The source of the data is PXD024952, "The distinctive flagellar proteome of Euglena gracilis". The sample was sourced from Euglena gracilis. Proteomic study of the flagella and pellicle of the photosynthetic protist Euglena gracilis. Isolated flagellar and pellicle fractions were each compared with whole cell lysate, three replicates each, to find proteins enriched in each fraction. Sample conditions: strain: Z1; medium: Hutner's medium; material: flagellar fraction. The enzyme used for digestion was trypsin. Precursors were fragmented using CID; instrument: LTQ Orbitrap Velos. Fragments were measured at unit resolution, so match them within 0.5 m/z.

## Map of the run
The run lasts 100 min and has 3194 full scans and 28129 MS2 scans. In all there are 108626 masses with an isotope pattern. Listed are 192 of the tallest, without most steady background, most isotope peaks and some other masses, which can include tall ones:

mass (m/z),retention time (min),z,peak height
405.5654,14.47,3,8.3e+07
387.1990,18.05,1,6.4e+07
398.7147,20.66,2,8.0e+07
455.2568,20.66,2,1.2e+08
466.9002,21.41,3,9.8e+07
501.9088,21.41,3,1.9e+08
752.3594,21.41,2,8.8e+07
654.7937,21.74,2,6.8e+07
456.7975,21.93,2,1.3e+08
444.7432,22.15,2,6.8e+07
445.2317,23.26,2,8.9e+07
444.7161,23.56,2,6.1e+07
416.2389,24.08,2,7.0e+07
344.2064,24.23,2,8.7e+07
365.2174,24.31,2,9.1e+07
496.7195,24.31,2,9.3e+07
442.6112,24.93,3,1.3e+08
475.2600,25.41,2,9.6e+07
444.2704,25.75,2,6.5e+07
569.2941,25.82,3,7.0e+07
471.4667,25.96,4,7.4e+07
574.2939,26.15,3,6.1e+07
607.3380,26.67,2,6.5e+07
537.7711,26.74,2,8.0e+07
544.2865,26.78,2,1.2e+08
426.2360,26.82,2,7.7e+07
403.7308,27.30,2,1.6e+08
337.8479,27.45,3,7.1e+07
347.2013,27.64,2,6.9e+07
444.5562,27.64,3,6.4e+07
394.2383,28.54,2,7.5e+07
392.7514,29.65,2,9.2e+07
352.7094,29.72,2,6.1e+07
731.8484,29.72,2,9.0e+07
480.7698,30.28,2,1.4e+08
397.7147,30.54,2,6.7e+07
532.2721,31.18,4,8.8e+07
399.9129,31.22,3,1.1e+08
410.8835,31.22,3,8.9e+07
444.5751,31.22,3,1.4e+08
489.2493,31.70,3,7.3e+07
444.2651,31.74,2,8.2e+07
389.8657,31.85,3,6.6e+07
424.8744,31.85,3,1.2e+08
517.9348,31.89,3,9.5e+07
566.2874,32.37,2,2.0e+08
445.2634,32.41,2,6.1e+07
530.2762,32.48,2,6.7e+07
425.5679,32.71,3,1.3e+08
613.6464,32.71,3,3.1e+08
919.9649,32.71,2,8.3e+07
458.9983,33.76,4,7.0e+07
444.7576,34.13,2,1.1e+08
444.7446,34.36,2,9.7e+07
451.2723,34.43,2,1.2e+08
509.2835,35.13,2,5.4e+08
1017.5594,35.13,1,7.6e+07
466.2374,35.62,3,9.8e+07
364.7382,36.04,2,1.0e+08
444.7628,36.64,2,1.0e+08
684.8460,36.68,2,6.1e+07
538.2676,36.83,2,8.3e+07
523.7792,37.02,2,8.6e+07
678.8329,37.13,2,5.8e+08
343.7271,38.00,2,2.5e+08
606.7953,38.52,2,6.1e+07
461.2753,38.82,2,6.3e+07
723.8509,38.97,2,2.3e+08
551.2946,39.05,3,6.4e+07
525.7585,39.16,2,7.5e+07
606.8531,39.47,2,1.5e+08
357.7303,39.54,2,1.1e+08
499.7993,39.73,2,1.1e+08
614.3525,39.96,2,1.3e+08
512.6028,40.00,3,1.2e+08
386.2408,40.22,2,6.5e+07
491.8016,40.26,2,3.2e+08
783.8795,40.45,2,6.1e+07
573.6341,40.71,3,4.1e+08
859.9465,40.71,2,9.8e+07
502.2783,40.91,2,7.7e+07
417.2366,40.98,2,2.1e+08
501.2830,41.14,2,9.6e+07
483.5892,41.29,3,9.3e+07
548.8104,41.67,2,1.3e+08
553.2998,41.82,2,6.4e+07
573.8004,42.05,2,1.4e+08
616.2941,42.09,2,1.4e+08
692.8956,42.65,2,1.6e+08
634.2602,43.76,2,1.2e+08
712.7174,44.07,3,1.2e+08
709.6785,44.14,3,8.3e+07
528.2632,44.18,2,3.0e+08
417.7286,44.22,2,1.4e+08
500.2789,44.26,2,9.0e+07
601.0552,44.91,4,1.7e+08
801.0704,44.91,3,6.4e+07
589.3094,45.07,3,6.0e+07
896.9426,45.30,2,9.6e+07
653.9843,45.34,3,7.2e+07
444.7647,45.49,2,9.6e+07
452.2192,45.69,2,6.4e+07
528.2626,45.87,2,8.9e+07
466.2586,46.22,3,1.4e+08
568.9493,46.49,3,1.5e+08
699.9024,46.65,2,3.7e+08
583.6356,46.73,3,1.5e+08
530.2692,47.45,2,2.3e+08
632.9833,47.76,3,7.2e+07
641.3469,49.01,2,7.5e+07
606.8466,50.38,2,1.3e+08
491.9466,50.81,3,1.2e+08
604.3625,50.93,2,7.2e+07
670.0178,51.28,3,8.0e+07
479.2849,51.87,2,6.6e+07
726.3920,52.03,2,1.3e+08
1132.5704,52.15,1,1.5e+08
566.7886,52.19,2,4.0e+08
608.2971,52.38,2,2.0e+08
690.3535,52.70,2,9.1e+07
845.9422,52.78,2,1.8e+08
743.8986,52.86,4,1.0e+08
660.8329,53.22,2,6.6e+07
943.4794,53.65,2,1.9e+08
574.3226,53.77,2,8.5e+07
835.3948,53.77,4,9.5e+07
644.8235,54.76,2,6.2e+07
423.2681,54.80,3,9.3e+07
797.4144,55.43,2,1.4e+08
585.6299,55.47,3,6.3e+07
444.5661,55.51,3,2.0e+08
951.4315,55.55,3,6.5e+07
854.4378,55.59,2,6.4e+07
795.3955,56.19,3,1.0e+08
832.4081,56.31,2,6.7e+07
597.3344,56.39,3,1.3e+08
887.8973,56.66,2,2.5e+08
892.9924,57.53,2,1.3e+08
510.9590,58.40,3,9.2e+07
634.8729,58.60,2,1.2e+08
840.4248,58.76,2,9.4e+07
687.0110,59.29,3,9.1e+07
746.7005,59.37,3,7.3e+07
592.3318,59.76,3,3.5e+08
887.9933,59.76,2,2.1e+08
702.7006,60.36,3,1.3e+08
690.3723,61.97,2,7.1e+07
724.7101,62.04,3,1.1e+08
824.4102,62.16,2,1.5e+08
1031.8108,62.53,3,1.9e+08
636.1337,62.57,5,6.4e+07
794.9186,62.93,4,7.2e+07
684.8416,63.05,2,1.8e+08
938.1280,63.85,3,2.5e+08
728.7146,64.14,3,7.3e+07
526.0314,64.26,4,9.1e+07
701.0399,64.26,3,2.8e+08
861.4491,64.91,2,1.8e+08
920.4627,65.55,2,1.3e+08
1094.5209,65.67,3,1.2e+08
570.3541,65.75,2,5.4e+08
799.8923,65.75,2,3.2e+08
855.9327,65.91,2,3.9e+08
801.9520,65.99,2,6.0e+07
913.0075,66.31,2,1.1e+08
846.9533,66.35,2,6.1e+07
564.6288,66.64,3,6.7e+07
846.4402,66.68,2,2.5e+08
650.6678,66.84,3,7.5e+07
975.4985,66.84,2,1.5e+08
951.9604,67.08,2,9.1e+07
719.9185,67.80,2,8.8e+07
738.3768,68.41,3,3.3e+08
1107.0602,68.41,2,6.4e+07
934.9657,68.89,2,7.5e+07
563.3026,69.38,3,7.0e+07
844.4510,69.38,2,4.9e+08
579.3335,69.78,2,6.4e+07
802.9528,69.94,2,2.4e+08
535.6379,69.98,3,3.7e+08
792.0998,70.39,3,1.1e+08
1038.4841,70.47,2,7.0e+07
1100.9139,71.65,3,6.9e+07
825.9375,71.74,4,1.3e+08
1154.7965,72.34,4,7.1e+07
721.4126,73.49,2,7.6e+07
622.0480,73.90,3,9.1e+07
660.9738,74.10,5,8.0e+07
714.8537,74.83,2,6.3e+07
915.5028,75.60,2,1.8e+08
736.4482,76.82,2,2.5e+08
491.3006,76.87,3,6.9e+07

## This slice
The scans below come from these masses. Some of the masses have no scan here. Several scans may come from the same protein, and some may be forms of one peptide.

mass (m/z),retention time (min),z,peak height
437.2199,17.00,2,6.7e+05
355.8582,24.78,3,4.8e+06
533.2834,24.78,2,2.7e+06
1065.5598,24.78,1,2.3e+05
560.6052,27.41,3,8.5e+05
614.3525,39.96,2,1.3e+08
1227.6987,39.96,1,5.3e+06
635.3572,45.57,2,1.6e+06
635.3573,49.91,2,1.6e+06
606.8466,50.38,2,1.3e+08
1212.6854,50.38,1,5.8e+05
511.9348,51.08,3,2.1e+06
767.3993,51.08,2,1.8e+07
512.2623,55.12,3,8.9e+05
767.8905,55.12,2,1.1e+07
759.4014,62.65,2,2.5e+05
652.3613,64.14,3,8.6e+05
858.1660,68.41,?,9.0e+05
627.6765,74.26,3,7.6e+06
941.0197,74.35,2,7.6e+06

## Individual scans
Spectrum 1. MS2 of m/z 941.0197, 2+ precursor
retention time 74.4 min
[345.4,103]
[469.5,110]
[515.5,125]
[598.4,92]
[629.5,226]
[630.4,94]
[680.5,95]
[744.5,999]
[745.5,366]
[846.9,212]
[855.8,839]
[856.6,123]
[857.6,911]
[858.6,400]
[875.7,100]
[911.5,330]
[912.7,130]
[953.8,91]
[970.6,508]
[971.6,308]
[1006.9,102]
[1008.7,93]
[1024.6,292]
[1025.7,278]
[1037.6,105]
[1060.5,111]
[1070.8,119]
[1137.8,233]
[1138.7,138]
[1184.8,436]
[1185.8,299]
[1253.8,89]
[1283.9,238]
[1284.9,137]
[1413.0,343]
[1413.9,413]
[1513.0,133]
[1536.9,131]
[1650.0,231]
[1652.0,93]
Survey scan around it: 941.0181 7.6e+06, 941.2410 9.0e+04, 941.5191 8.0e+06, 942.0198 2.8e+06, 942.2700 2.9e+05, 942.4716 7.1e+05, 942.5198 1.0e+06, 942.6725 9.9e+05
Fragment assignments:
744.5 y7
857.6 y8
855.8 y16(2+)
970.6 y9
1184.8 y11
858.6 y8 M+1
745.5 y7 M+1
1413.0 y13
911.5 b9
971.6 y9 M+1
1185.8 y11 M+1
1024.6 b10
1283.9 y12
1137.8 b11
1650.0 b16
629.5 y6
1138.7 b11 M+1
1284.9 y12 M+1
1536.9 b15
515.5 y5
469.5 b5
345.4 y3
680.5 b7-NH3
630.4 y6 M+1
598.4 b6
ID: GNPTVEVDVILDNGLLGR
Reliability: strong, 90%
Source protein: phosphopyruvate hydratase (eno02, Q9LEK7, Euglena gracilis)

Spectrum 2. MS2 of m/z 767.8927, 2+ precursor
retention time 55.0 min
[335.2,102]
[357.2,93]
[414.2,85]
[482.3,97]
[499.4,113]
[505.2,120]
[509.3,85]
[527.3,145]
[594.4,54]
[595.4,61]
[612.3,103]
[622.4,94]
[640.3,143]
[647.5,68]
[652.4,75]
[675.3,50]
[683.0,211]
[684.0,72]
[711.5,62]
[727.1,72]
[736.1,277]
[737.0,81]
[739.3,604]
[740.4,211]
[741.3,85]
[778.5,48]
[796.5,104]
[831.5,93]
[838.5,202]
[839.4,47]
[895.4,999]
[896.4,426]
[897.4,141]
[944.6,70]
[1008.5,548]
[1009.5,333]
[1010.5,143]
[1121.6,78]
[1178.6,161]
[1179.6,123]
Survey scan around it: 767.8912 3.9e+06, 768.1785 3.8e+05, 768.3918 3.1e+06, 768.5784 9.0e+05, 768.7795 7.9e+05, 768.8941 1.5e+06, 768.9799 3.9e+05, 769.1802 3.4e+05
Fragment assignments:
895.4 y8
739.3 y6
1008.5 y9
896.4 y8 M+1
1009.5 y9 M+1
683.0 y13(2+)
740.4 y6 M+1
838.5 y7
1178.6 y11
527.3 b6
640.3 b7
1179.6 y11 M+1
505.2 y4 or y9(2+)
499.4 a6
796.5 b9
335.2 y2
622.4 b7-H2O
357.2 b4
509.3 b6-H2O
414.2 b5
1121.6 y10
652.4 y5
647.5 y12(2+)
711.5 y14(2+)
778.5 b9-H2O
839.4 y7 M+1
ID: IGAN(deam)GILGVSM(ox)AVC(cam)R
Reliability: very strong, 98%
Source protein: phosphopyruvate hydratase (eno02, Q9LEK7, Euglena gracilis)

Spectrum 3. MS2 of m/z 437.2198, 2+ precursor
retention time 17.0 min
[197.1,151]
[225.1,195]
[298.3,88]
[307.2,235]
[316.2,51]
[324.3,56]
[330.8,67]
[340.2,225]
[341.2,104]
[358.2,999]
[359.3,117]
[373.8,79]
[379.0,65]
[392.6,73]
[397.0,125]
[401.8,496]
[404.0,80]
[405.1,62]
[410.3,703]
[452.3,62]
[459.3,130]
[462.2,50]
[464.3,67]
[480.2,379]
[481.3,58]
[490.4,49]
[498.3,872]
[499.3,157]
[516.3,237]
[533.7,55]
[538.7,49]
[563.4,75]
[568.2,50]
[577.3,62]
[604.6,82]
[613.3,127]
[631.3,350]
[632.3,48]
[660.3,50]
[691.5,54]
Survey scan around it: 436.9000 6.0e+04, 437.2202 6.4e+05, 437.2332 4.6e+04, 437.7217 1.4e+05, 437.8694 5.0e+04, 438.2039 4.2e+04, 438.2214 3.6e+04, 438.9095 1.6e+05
Fragment assignments:
358.2 y3 or b3
498.3 b5-H2O
631.3 y6
516.3 y5 or b5
340.2 b3-H2O or y3-H2O
225.1 b2-H2O
459.3 y4
613.3 b6
316.2 y6(2+)
632.3 y6 M+1
ID: ELDGTPNK
Reliability: very strong, 99%
Source protein: phosphopyruvate hydratase (eno02, Q9LEK7, Euglena gracilis)

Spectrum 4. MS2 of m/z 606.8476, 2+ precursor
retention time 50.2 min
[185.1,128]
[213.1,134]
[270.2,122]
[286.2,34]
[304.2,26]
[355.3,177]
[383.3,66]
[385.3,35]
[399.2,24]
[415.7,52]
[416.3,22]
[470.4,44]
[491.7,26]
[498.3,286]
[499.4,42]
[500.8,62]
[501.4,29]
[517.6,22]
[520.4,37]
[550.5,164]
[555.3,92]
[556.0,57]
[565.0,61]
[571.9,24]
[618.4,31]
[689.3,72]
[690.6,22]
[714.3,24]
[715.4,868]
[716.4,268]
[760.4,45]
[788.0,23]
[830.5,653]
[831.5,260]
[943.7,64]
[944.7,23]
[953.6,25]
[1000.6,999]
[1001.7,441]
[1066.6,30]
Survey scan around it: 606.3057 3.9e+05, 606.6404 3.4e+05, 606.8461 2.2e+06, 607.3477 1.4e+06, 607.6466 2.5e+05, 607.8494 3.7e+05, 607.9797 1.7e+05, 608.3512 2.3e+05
Fragment assignments:
1000.6 y9
715.4 y6
830.5 y7
1001.7 y9 M+1
498.3 b5
716.4 y6 M+1
831.5 y7 M+1
355.3 a4
550.5 y10(2+)
213.1 b2
185.1 a2
270.2 b3
383.3 b4
943.7 y8
500.8 y9(2+)
415.7 y7(2+)
470.4 a5
618.4 y5
1066.6 b10
953.6 b9
944.7 y8 M+1
ID: LVGLDPTEQLK
Reliability: very strong, 99%
Source protein: phosphopyruvate hydratase (eno02, Q9LEK7, Euglena gracilis)

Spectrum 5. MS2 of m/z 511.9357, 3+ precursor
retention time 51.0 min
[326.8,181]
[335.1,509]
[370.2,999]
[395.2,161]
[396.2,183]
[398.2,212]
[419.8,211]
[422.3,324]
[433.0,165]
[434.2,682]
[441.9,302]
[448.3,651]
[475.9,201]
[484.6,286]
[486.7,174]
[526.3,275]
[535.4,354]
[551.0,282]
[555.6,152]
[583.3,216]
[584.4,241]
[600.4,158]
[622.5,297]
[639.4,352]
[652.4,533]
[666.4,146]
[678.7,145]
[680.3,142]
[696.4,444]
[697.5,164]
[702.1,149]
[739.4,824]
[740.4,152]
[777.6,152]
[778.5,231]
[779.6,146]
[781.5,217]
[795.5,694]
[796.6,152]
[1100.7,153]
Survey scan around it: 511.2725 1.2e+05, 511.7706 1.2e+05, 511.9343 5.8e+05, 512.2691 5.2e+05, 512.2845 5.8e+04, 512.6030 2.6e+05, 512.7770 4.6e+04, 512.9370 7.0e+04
Relative to scan 2, this peptide measures about 0.99 Da lighter. Shared peaks include that scan's y2, y5 and y6.
Fragment assignments:
370.2 y6(2+)
739.4 y6
795.5 b9
434.2 y3
448.3 y8(2+)
652.4 y5
335.1 y2
696.4 b8
639.4 b7
441.9 b10(2+)
551.0 b12(2+)
526.3 b6
398.2 b9(2+)
419.8 y7(2+)
396.2 b5-NH3
326.8 y5(2+)
433.0 b10-H2O(2+)
697.5 b8 M+1
395.2 b5-H2O
600.4 b13(2+)
1100.7 b12
796.6 b9 M+1
740.4 y6 M+1
702.1 y14-H2O(2+)
680.3 b14(2+)
ID: IGANGILGVSM(ox)AVC(cam)R
Reliability: very strong, 99%
Source protein: phosphopyruvate hydratase (eno02, Q9LEK7, Euglena gracilis)

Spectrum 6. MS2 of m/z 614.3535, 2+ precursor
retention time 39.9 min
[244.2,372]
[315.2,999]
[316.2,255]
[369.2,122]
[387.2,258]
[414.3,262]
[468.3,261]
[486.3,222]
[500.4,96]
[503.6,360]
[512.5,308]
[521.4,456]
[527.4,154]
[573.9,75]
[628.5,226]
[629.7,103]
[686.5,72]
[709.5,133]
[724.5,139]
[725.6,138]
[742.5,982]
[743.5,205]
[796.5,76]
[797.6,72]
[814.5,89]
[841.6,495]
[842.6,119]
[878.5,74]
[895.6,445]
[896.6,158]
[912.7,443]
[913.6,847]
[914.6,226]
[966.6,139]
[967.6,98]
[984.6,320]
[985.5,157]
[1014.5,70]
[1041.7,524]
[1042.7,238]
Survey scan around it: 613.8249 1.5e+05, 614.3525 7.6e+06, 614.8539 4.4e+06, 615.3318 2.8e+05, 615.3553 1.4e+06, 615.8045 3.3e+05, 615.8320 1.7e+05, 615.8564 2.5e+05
Fragment assignments:
315.2 y3
742.5 y7
913.6 b9
1041.7 y10
841.6 y8
521.4 y10(2+)
895.6 b9-H2O or y9-NH3
912.7 y9
244.2 y2
984.6 b10
414.3 y4
468.3 b5-H2O
387.2 b4
316.2 b3
1042.7 y10 M+1
628.5 y6
914.6 b9 M+1
486.3 b5
743.5 y7 M+1
985.5 b10 M+1
527.4 y5
966.6 b10-H2O
724.5 y7-H2O
369.2 b4-H2O
842.6 y8 M+1
629.7 y6 M+1
967.6 b10-H2O M+1
814.5 b8
796.5 b8-H2O
ID: SVEAVNTIVAPK
Reliability: very strong, 99%
Source protein: phosphopyruvate hydratase (eno02, Q9LEK7, Euglena gracilis)

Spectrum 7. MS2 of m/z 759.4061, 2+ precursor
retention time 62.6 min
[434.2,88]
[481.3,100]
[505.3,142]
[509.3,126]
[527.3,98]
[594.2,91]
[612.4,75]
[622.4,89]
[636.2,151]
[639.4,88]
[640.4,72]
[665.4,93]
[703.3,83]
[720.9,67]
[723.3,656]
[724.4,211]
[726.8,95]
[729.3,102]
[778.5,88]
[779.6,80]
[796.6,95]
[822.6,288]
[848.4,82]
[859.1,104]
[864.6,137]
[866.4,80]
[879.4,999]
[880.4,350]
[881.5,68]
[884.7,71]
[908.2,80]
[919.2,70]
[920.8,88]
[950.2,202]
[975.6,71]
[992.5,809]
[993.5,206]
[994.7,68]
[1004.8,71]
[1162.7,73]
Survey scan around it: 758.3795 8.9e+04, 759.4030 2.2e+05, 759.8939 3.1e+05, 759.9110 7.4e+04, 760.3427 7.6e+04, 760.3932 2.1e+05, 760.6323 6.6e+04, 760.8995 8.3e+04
Against scan 5, this peptide measures about 15.99 Da lighter. Recurring here: that scan's b7 and y3. Moved by the same mass: that scan's y5 to 636.2, y6 to 723.3.
Fragment assignments:
879.4 y8
992.5 y9
723.3 y6
880.4 y8 M+1
822.6 y7
724.4 y6 M+1
993.5 y9 M+1
636.2 y5
505.3 y4
864.6 b10-H2O
509.3 b6-NH3
622.4 b7-NH3
434.2 y3
778.5 b9-NH3
639.4 b7
1162.7 y11
975.6 y9-NH3
ID: IGANGILGVSMAVC(cam)R
Reliability: very strong, 99%
Source protein: phosphopyruvate hydratase (eno02, Q9LEK7, Euglena gracilis)

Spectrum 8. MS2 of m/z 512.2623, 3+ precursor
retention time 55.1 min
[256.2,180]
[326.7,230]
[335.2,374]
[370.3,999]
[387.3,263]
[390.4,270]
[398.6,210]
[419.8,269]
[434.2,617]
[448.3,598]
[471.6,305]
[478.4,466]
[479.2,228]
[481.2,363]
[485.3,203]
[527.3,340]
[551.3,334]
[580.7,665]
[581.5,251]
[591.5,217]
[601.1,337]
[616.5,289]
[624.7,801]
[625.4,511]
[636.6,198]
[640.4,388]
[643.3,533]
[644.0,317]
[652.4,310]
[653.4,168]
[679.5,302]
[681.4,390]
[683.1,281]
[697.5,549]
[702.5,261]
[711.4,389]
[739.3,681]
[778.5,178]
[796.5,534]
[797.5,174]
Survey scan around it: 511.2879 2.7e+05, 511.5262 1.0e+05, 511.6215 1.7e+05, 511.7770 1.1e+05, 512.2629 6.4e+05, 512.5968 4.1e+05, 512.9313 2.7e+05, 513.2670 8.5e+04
Same neutral mass as scan 2, at another charge and at about the same time. The peaks in common include scan 2's b6, b7, b9, y2, y5, y6, y13(2+) and y14(2+).
Fragment assignments:
370.3 y6(2+)
739.3 y6
434.2 y3
448.3 y8(2+)
697.5 b8
796.5 b9
711.4 y14(2+)
640.4 b7
335.2 y2
527.3 b6
601.1 b13(2+)
551.3 b12(2+)
652.4 y5
683.1 y13(2+)
419.8 y7(2+)
702.5 y14-H2O(2+)
326.7 y5(2+)
398.6 b9(2+)
797.5 b9 M+1
653.4 y5 M+1
ID: IGAN(deam)GILGVSM(ox)AVC(cam)R
Reliability: strong, 90%
Source protein: phosphopyruvate hydratase (eno02, Q9LEK7, Euglena gracilis)

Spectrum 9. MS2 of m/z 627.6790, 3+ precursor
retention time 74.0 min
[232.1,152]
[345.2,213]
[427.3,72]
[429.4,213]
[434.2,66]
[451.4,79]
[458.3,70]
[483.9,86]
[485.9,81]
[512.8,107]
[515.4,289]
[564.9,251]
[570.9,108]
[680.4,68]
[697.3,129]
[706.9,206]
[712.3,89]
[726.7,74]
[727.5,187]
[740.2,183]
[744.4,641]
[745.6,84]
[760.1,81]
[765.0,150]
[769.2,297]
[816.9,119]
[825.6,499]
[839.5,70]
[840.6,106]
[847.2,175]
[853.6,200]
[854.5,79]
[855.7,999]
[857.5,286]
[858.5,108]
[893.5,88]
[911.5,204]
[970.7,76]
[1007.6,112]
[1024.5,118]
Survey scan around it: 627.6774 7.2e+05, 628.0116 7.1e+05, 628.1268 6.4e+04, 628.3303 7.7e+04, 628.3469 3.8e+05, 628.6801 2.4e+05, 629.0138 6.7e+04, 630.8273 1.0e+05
The same neutral mass as scan 1, at another charge and at about the same time. Recurring here: that scan's b9, b10, y3, y5, y7, y8, y9 and y16(2+).
Fragment assignments:
855.7 y16(2+)
744.4 y7
825.6 b16(2+)
769.2 b15(2+)
515.4 y5
857.5 y8
429.4 y8(2+)
345.2 y3
706.9 y13(2+)
911.5 b9
232.1 y2
697.3 b7
1024.5 b10
858.5 y8 M+1
512.8 b10(2+)
712.3 b14(2+)
893.5 b9-H2O
760.1 b15-H2O(2+)
485.9 y9(2+)
451.4 b5-H2O
970.7 y9
839.5 y8-H2O
458.3 y4
680.4 b7-NH3
ID: GNPTVEVDVILDNGLLGR
Reliability: very strong, 99%
Source protein: phosphopyruvate hydratase (eno02, Q9LEK7, Euglena gracilis)

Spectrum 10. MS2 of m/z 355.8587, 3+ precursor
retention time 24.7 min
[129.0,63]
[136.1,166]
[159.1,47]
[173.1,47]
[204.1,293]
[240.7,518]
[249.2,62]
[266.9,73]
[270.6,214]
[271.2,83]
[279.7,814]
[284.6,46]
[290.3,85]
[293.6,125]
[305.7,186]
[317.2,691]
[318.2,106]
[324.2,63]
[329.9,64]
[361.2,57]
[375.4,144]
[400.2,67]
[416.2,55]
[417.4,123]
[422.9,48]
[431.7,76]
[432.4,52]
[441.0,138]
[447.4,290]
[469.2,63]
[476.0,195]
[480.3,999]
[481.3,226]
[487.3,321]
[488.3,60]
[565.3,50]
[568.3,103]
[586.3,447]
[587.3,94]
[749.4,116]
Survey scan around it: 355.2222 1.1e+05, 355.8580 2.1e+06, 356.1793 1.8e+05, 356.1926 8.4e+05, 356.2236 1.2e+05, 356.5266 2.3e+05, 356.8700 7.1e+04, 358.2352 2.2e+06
Fragment assignments:
480.3 y4
317.2 y3
240.7 y4(2+)
586.3 b6
487.3 b5
204.1 y2
447.4 y8(2+)
481.3 y4 M+1
476.0 y9(2+)
136.1 immonium Y
375.4 b7(2+)
293.6 b6(2+)
749.4 b7
568.3 b6-H2O
587.3 b6 M+1
290.3 y5(2+)
431.7 b8(2+)
129.0 y1-H2O
469.2 b5-H2O
488.3 b5 M+1
416.2 b4
422.9 b8-H2O(2+)
159.1 y3(2+)
173.1 b2
ID: DGDKAVYLGK
Reliability: very strong, 99%
Source protein: phosphopyruvate hydratase (eno02, Q9LEK7, Euglena gracilis)

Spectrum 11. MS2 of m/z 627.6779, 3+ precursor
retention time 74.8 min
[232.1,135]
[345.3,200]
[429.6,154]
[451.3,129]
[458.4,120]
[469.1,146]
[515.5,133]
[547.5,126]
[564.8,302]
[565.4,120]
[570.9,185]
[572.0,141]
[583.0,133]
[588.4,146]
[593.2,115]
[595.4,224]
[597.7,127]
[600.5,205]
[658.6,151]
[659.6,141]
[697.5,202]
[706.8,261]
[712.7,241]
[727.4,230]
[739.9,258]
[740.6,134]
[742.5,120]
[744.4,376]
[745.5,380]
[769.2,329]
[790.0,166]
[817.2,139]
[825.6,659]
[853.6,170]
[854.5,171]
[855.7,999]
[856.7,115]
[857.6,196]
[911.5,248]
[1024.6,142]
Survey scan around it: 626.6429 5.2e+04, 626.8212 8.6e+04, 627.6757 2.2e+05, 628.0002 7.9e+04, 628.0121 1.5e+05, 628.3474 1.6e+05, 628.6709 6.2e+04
Same precursor as scan 9. The peaks in common include scan 9's y2, y3, y4, y5, y7, y8, y13(2+) and y16(2+).
Fragment assignments:
855.7 y16(2+)
825.6 b16(2+)
744.4 y7
769.2 b15(2+)
706.8 y13(2+)
911.5 b9
712.7 b14(2+)
727.4 y7-NH3
697.5 b7
345.3 y3
857.6 y8
1024.6 b10
232.1 y2
515.5 y5
451.3 b5-H2O
458.4 y4
593.2 y11(2+)
ID: GNPTVEVDVILDNGLLGR
Reliability: very strong, 99%
Source protein: phosphopyruvate hydratase (eno02, Q9LEK7, Euglena gracilis)

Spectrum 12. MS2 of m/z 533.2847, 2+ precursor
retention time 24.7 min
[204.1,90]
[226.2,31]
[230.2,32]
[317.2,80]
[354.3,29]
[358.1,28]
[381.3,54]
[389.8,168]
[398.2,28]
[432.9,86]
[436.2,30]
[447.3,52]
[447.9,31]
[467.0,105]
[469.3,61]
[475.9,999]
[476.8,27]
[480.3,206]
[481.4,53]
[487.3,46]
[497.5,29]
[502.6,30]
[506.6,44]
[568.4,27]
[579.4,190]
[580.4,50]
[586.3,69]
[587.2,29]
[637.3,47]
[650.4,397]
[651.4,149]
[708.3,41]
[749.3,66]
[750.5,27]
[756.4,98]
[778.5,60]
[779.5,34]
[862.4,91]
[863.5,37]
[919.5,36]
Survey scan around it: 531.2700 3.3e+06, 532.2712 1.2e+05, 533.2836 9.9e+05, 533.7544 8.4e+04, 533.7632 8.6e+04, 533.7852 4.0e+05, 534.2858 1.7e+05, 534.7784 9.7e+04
Same neutral mass as scan 10, at another charge and at about the same time. Recurring here: that scan's b5, b6, b7, y2, y3, y4, y8(2+) and y9(2+).
Fragment assignments:
475.9 y9(2+)
650.4 y6
480.3 y4
579.4 y5
389.8 y7(2+)
651.4 y6 M+1
467.0 y9-H2O(2+)
862.4 b8
204.1 y2
317.2 y3
586.3 b6
749.3 b7
469.3 b5-H2O
778.5 y7
481.4 y4 M+1
447.3 y8(2+)
580.4 y5 M+1
487.3 b5
863.5 b8 M+1
919.5 b9
779.5 y7 M+1
587.2 b6 M+1
398.2 b4-H2O
750.5 b7 M+1
568.4 b6-H2O
ID: DGDKAVYLGK
Reliability: very strong, 99%
Source protein: phosphopyruvate hydratase (eno02, Q9LEK7, Euglena gracilis)

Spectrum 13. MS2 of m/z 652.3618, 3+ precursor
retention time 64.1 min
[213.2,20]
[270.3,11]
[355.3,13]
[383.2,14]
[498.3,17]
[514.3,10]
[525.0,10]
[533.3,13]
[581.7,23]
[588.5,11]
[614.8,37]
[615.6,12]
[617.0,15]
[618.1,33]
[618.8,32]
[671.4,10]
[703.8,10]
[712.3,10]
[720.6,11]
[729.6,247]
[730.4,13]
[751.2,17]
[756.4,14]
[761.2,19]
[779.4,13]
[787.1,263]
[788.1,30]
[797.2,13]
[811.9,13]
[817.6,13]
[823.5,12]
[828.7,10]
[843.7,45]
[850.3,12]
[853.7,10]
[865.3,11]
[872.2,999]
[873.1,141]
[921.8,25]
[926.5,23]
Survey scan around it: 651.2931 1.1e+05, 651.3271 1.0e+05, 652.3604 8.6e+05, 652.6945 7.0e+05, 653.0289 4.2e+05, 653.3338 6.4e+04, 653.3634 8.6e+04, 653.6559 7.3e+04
Compared with scan 4, the neutral mass is about 742.38 Da heavier. Recurring here: that scan's b2. Moved by the same mass, divided by the ion's charge: scan 4's y7(2+) to 787.1 (y13(2+) here), y9(2+) to 872.2 (y15(2+) here), y10(2+) to 921.8 (y16(2+) here).
Fragment assignments:
872.2 y15(2+)
787.1 y13(2+)
729.6 y12(2+)
843.7 y14(2+)
614.8 y16(3+)
921.8 y16(2+)
581.7 y15(3+)
213.2 b2
ID: LVGLDPTEQLKIDNLMR
Reliability: strong, 90%
Source protein: phosphopyruvate hydratase (eno02, Q9LEK7, Euglena gracilis)

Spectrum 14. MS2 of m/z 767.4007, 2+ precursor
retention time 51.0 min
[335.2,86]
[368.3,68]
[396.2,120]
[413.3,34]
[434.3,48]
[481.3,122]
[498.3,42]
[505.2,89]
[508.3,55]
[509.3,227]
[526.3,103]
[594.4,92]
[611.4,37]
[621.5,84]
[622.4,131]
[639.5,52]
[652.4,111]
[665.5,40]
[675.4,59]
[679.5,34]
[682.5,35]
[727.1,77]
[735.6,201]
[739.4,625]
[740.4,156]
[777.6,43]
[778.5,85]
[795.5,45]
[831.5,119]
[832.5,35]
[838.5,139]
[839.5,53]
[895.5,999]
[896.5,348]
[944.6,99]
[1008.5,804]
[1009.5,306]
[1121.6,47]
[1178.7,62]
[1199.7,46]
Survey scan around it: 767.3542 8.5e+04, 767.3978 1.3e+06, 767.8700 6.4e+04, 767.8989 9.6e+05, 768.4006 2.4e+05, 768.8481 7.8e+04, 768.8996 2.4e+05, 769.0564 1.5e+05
The same neutral mass as scan 5, in a different charge state and at about the same time. Recurring here: scan 5's b6, b7, b9, y2, y3, y5 and y6.
Fragment assignments:
895.5 y8
1008.5 y9
739.4 y6
896.5 y8 M+1
1009.5 y9 M+1
509.3 b6-NH3
740.4 y6 M+1
838.5 y7
622.4 b7-NH3
396.2 b5-NH3
652.4 y5
526.3 b6
505.2 y4
335.2 y2
778.5 b9-NH3
621.5 b7-H2O
1178.7 y11
508.3 b6-H2O
839.5 y7 M+1
639.5 b7
434.3 y3
1121.6 y10
1199.7 b13
795.5 b9
777.6 b9-H2O
498.3 a6
611.4 a7
682.5 y13(2+)
679.5 b8-NH3
413.3 b5
ID: IGANGILGVSM(ox)AVC(cam)R
Reliability: very strong, 99%
Source protein: phosphopyruvate hydratase (eno02, Q9LEK7, Euglena gracilis)

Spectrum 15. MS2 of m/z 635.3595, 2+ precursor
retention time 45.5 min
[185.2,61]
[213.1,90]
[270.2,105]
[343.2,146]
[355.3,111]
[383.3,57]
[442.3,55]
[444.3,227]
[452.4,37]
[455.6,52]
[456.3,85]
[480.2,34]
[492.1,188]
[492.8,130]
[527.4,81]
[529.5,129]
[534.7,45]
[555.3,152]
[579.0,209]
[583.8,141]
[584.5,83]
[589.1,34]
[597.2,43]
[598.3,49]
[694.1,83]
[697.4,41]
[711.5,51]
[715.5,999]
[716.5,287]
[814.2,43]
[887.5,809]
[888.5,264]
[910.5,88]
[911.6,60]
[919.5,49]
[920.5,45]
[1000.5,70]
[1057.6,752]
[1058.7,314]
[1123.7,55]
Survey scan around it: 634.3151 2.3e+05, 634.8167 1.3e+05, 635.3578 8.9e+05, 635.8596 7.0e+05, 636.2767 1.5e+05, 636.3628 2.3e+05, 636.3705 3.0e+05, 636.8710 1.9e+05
Compared with scan 4, the neutral mass is about 57.02 Da heavier. The peaks in common include that scan's b2, b3, b4 and y6. Moved by the same mass, divided by the ion's charge: scan 4's b5 to 555.3, b10 to 1123.7, y7 to 887.5, y7(2+) to 444.3, y8 to 1000.5.
Fragment assignments:
715.5 y6
887.5 y7
1057.6 y9
1058.7 y9 M+1
716.5 y6 M+1
888.5 y7 M+1
444.3 y7(2+)
579.0 y10(2+)
555.3 b5
529.5 y9(2+)
355.3 a4
270.2 b3
213.1 b2
1000.5 y8
185.2 a2
383.3 b4
1123.7 b10
697.4 y6-H2O
ID: LVGLD(cam)PTEQLK
Reliability: strong, 90%
Source protein: phosphopyruvate hydratase (eno02, Q9LEK7, Euglena gracilis)

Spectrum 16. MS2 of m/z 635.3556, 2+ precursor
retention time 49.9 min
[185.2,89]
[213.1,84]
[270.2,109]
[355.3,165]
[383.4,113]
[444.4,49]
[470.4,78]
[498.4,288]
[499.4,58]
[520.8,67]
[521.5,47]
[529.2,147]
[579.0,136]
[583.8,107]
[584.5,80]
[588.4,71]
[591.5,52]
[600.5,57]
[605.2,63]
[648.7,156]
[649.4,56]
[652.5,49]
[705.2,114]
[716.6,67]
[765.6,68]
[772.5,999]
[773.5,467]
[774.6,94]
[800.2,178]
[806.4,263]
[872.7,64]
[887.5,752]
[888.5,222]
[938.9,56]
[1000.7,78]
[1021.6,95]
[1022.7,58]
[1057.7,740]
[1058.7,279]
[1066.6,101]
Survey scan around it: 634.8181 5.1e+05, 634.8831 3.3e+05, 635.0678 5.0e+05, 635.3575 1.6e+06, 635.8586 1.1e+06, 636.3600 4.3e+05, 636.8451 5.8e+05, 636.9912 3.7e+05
Same precursor as scan 15, but 4 min later. A modification may sit on another residue here, which would move the fragments between the two sites. Recurring here: scan 15's b3, b4, y7, y7(2+), y8, y9, y9(2+) and y10(2+).
Fragment assignments:
772.5 y6
887.5 y7
1057.7 y9
773.5 y6 M+1
498.4 b5
1058.7 y9 M+1
888.5 y7 M+1
355.3 a4
529.2 y9(2+)
579.0 y10(2+)
383.4 b4
270.2 b3
185.2 a2
213.1 b2
1000.7 y8
470.4 a5
499.4 b5 M+1
444.4 y7(2+)
ID: LVGLDPTE(cam)QLK
Reliability: weak, 50%
Competing matches: LVGLDPTEQLK(cam) [very weak, 15%]
Source protein: phosphopyruvate hydratase (eno02, Q9LEK7, Euglena gracilis), if the peptide is right

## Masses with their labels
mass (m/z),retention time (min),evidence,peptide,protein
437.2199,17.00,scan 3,ELDGTPNK,eno02
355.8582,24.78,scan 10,DGDKAVYLGK,eno02
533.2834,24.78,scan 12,DGDKAVYLGK,eno02
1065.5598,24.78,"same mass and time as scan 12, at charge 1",DGDKAVYLGK,eno02
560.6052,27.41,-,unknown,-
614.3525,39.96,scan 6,SVEAVNTIVAPK,eno02
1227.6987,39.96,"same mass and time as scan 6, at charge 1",SVEAVNTIVAPK,eno02
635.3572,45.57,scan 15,LVGLD(cam)PTEQLK,eno02
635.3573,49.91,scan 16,LVGLDPTE(cam)QLK (uncertain),"eno02, if the peptide is right"
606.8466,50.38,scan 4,LVGLDPTEQLK,eno02
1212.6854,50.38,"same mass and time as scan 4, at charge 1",LVGLDPTEQLK,eno02
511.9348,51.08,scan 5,IGANGILGVSM(ox)AVC(cam)R,eno02
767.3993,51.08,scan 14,IGANGILGVSM(ox)AVC(cam)R,eno02
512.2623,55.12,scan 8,IGAN(deam)GILGVSM(ox)AVC(cam)R,eno02
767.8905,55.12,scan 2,IGAN(deam)GILGVSM(ox)AVC(cam)R,eno02
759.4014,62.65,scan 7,IGANGILGVSMAVC(cam)R,eno02
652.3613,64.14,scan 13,LVGLDPTEQLKIDNLMR,eno02
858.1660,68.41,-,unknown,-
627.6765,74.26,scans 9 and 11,GNPTVEVDVILDNGLLGR,eno02
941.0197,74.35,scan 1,GNPTVEVDVILDNGLLGR,eno02

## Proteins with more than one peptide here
- Scans 1, 2, 3, 4, 5, 6, 7, 8, 9, 10, 11, 12, 13, 14 and 15: 7 peptides of phosphopyruvate hydratase (eno02, Q9LEK7, Euglena gracilis). These scans cover residues 17-34, 53-62, 67-103 and 106-120 of its 431 residues. Scan 16 may belong here too.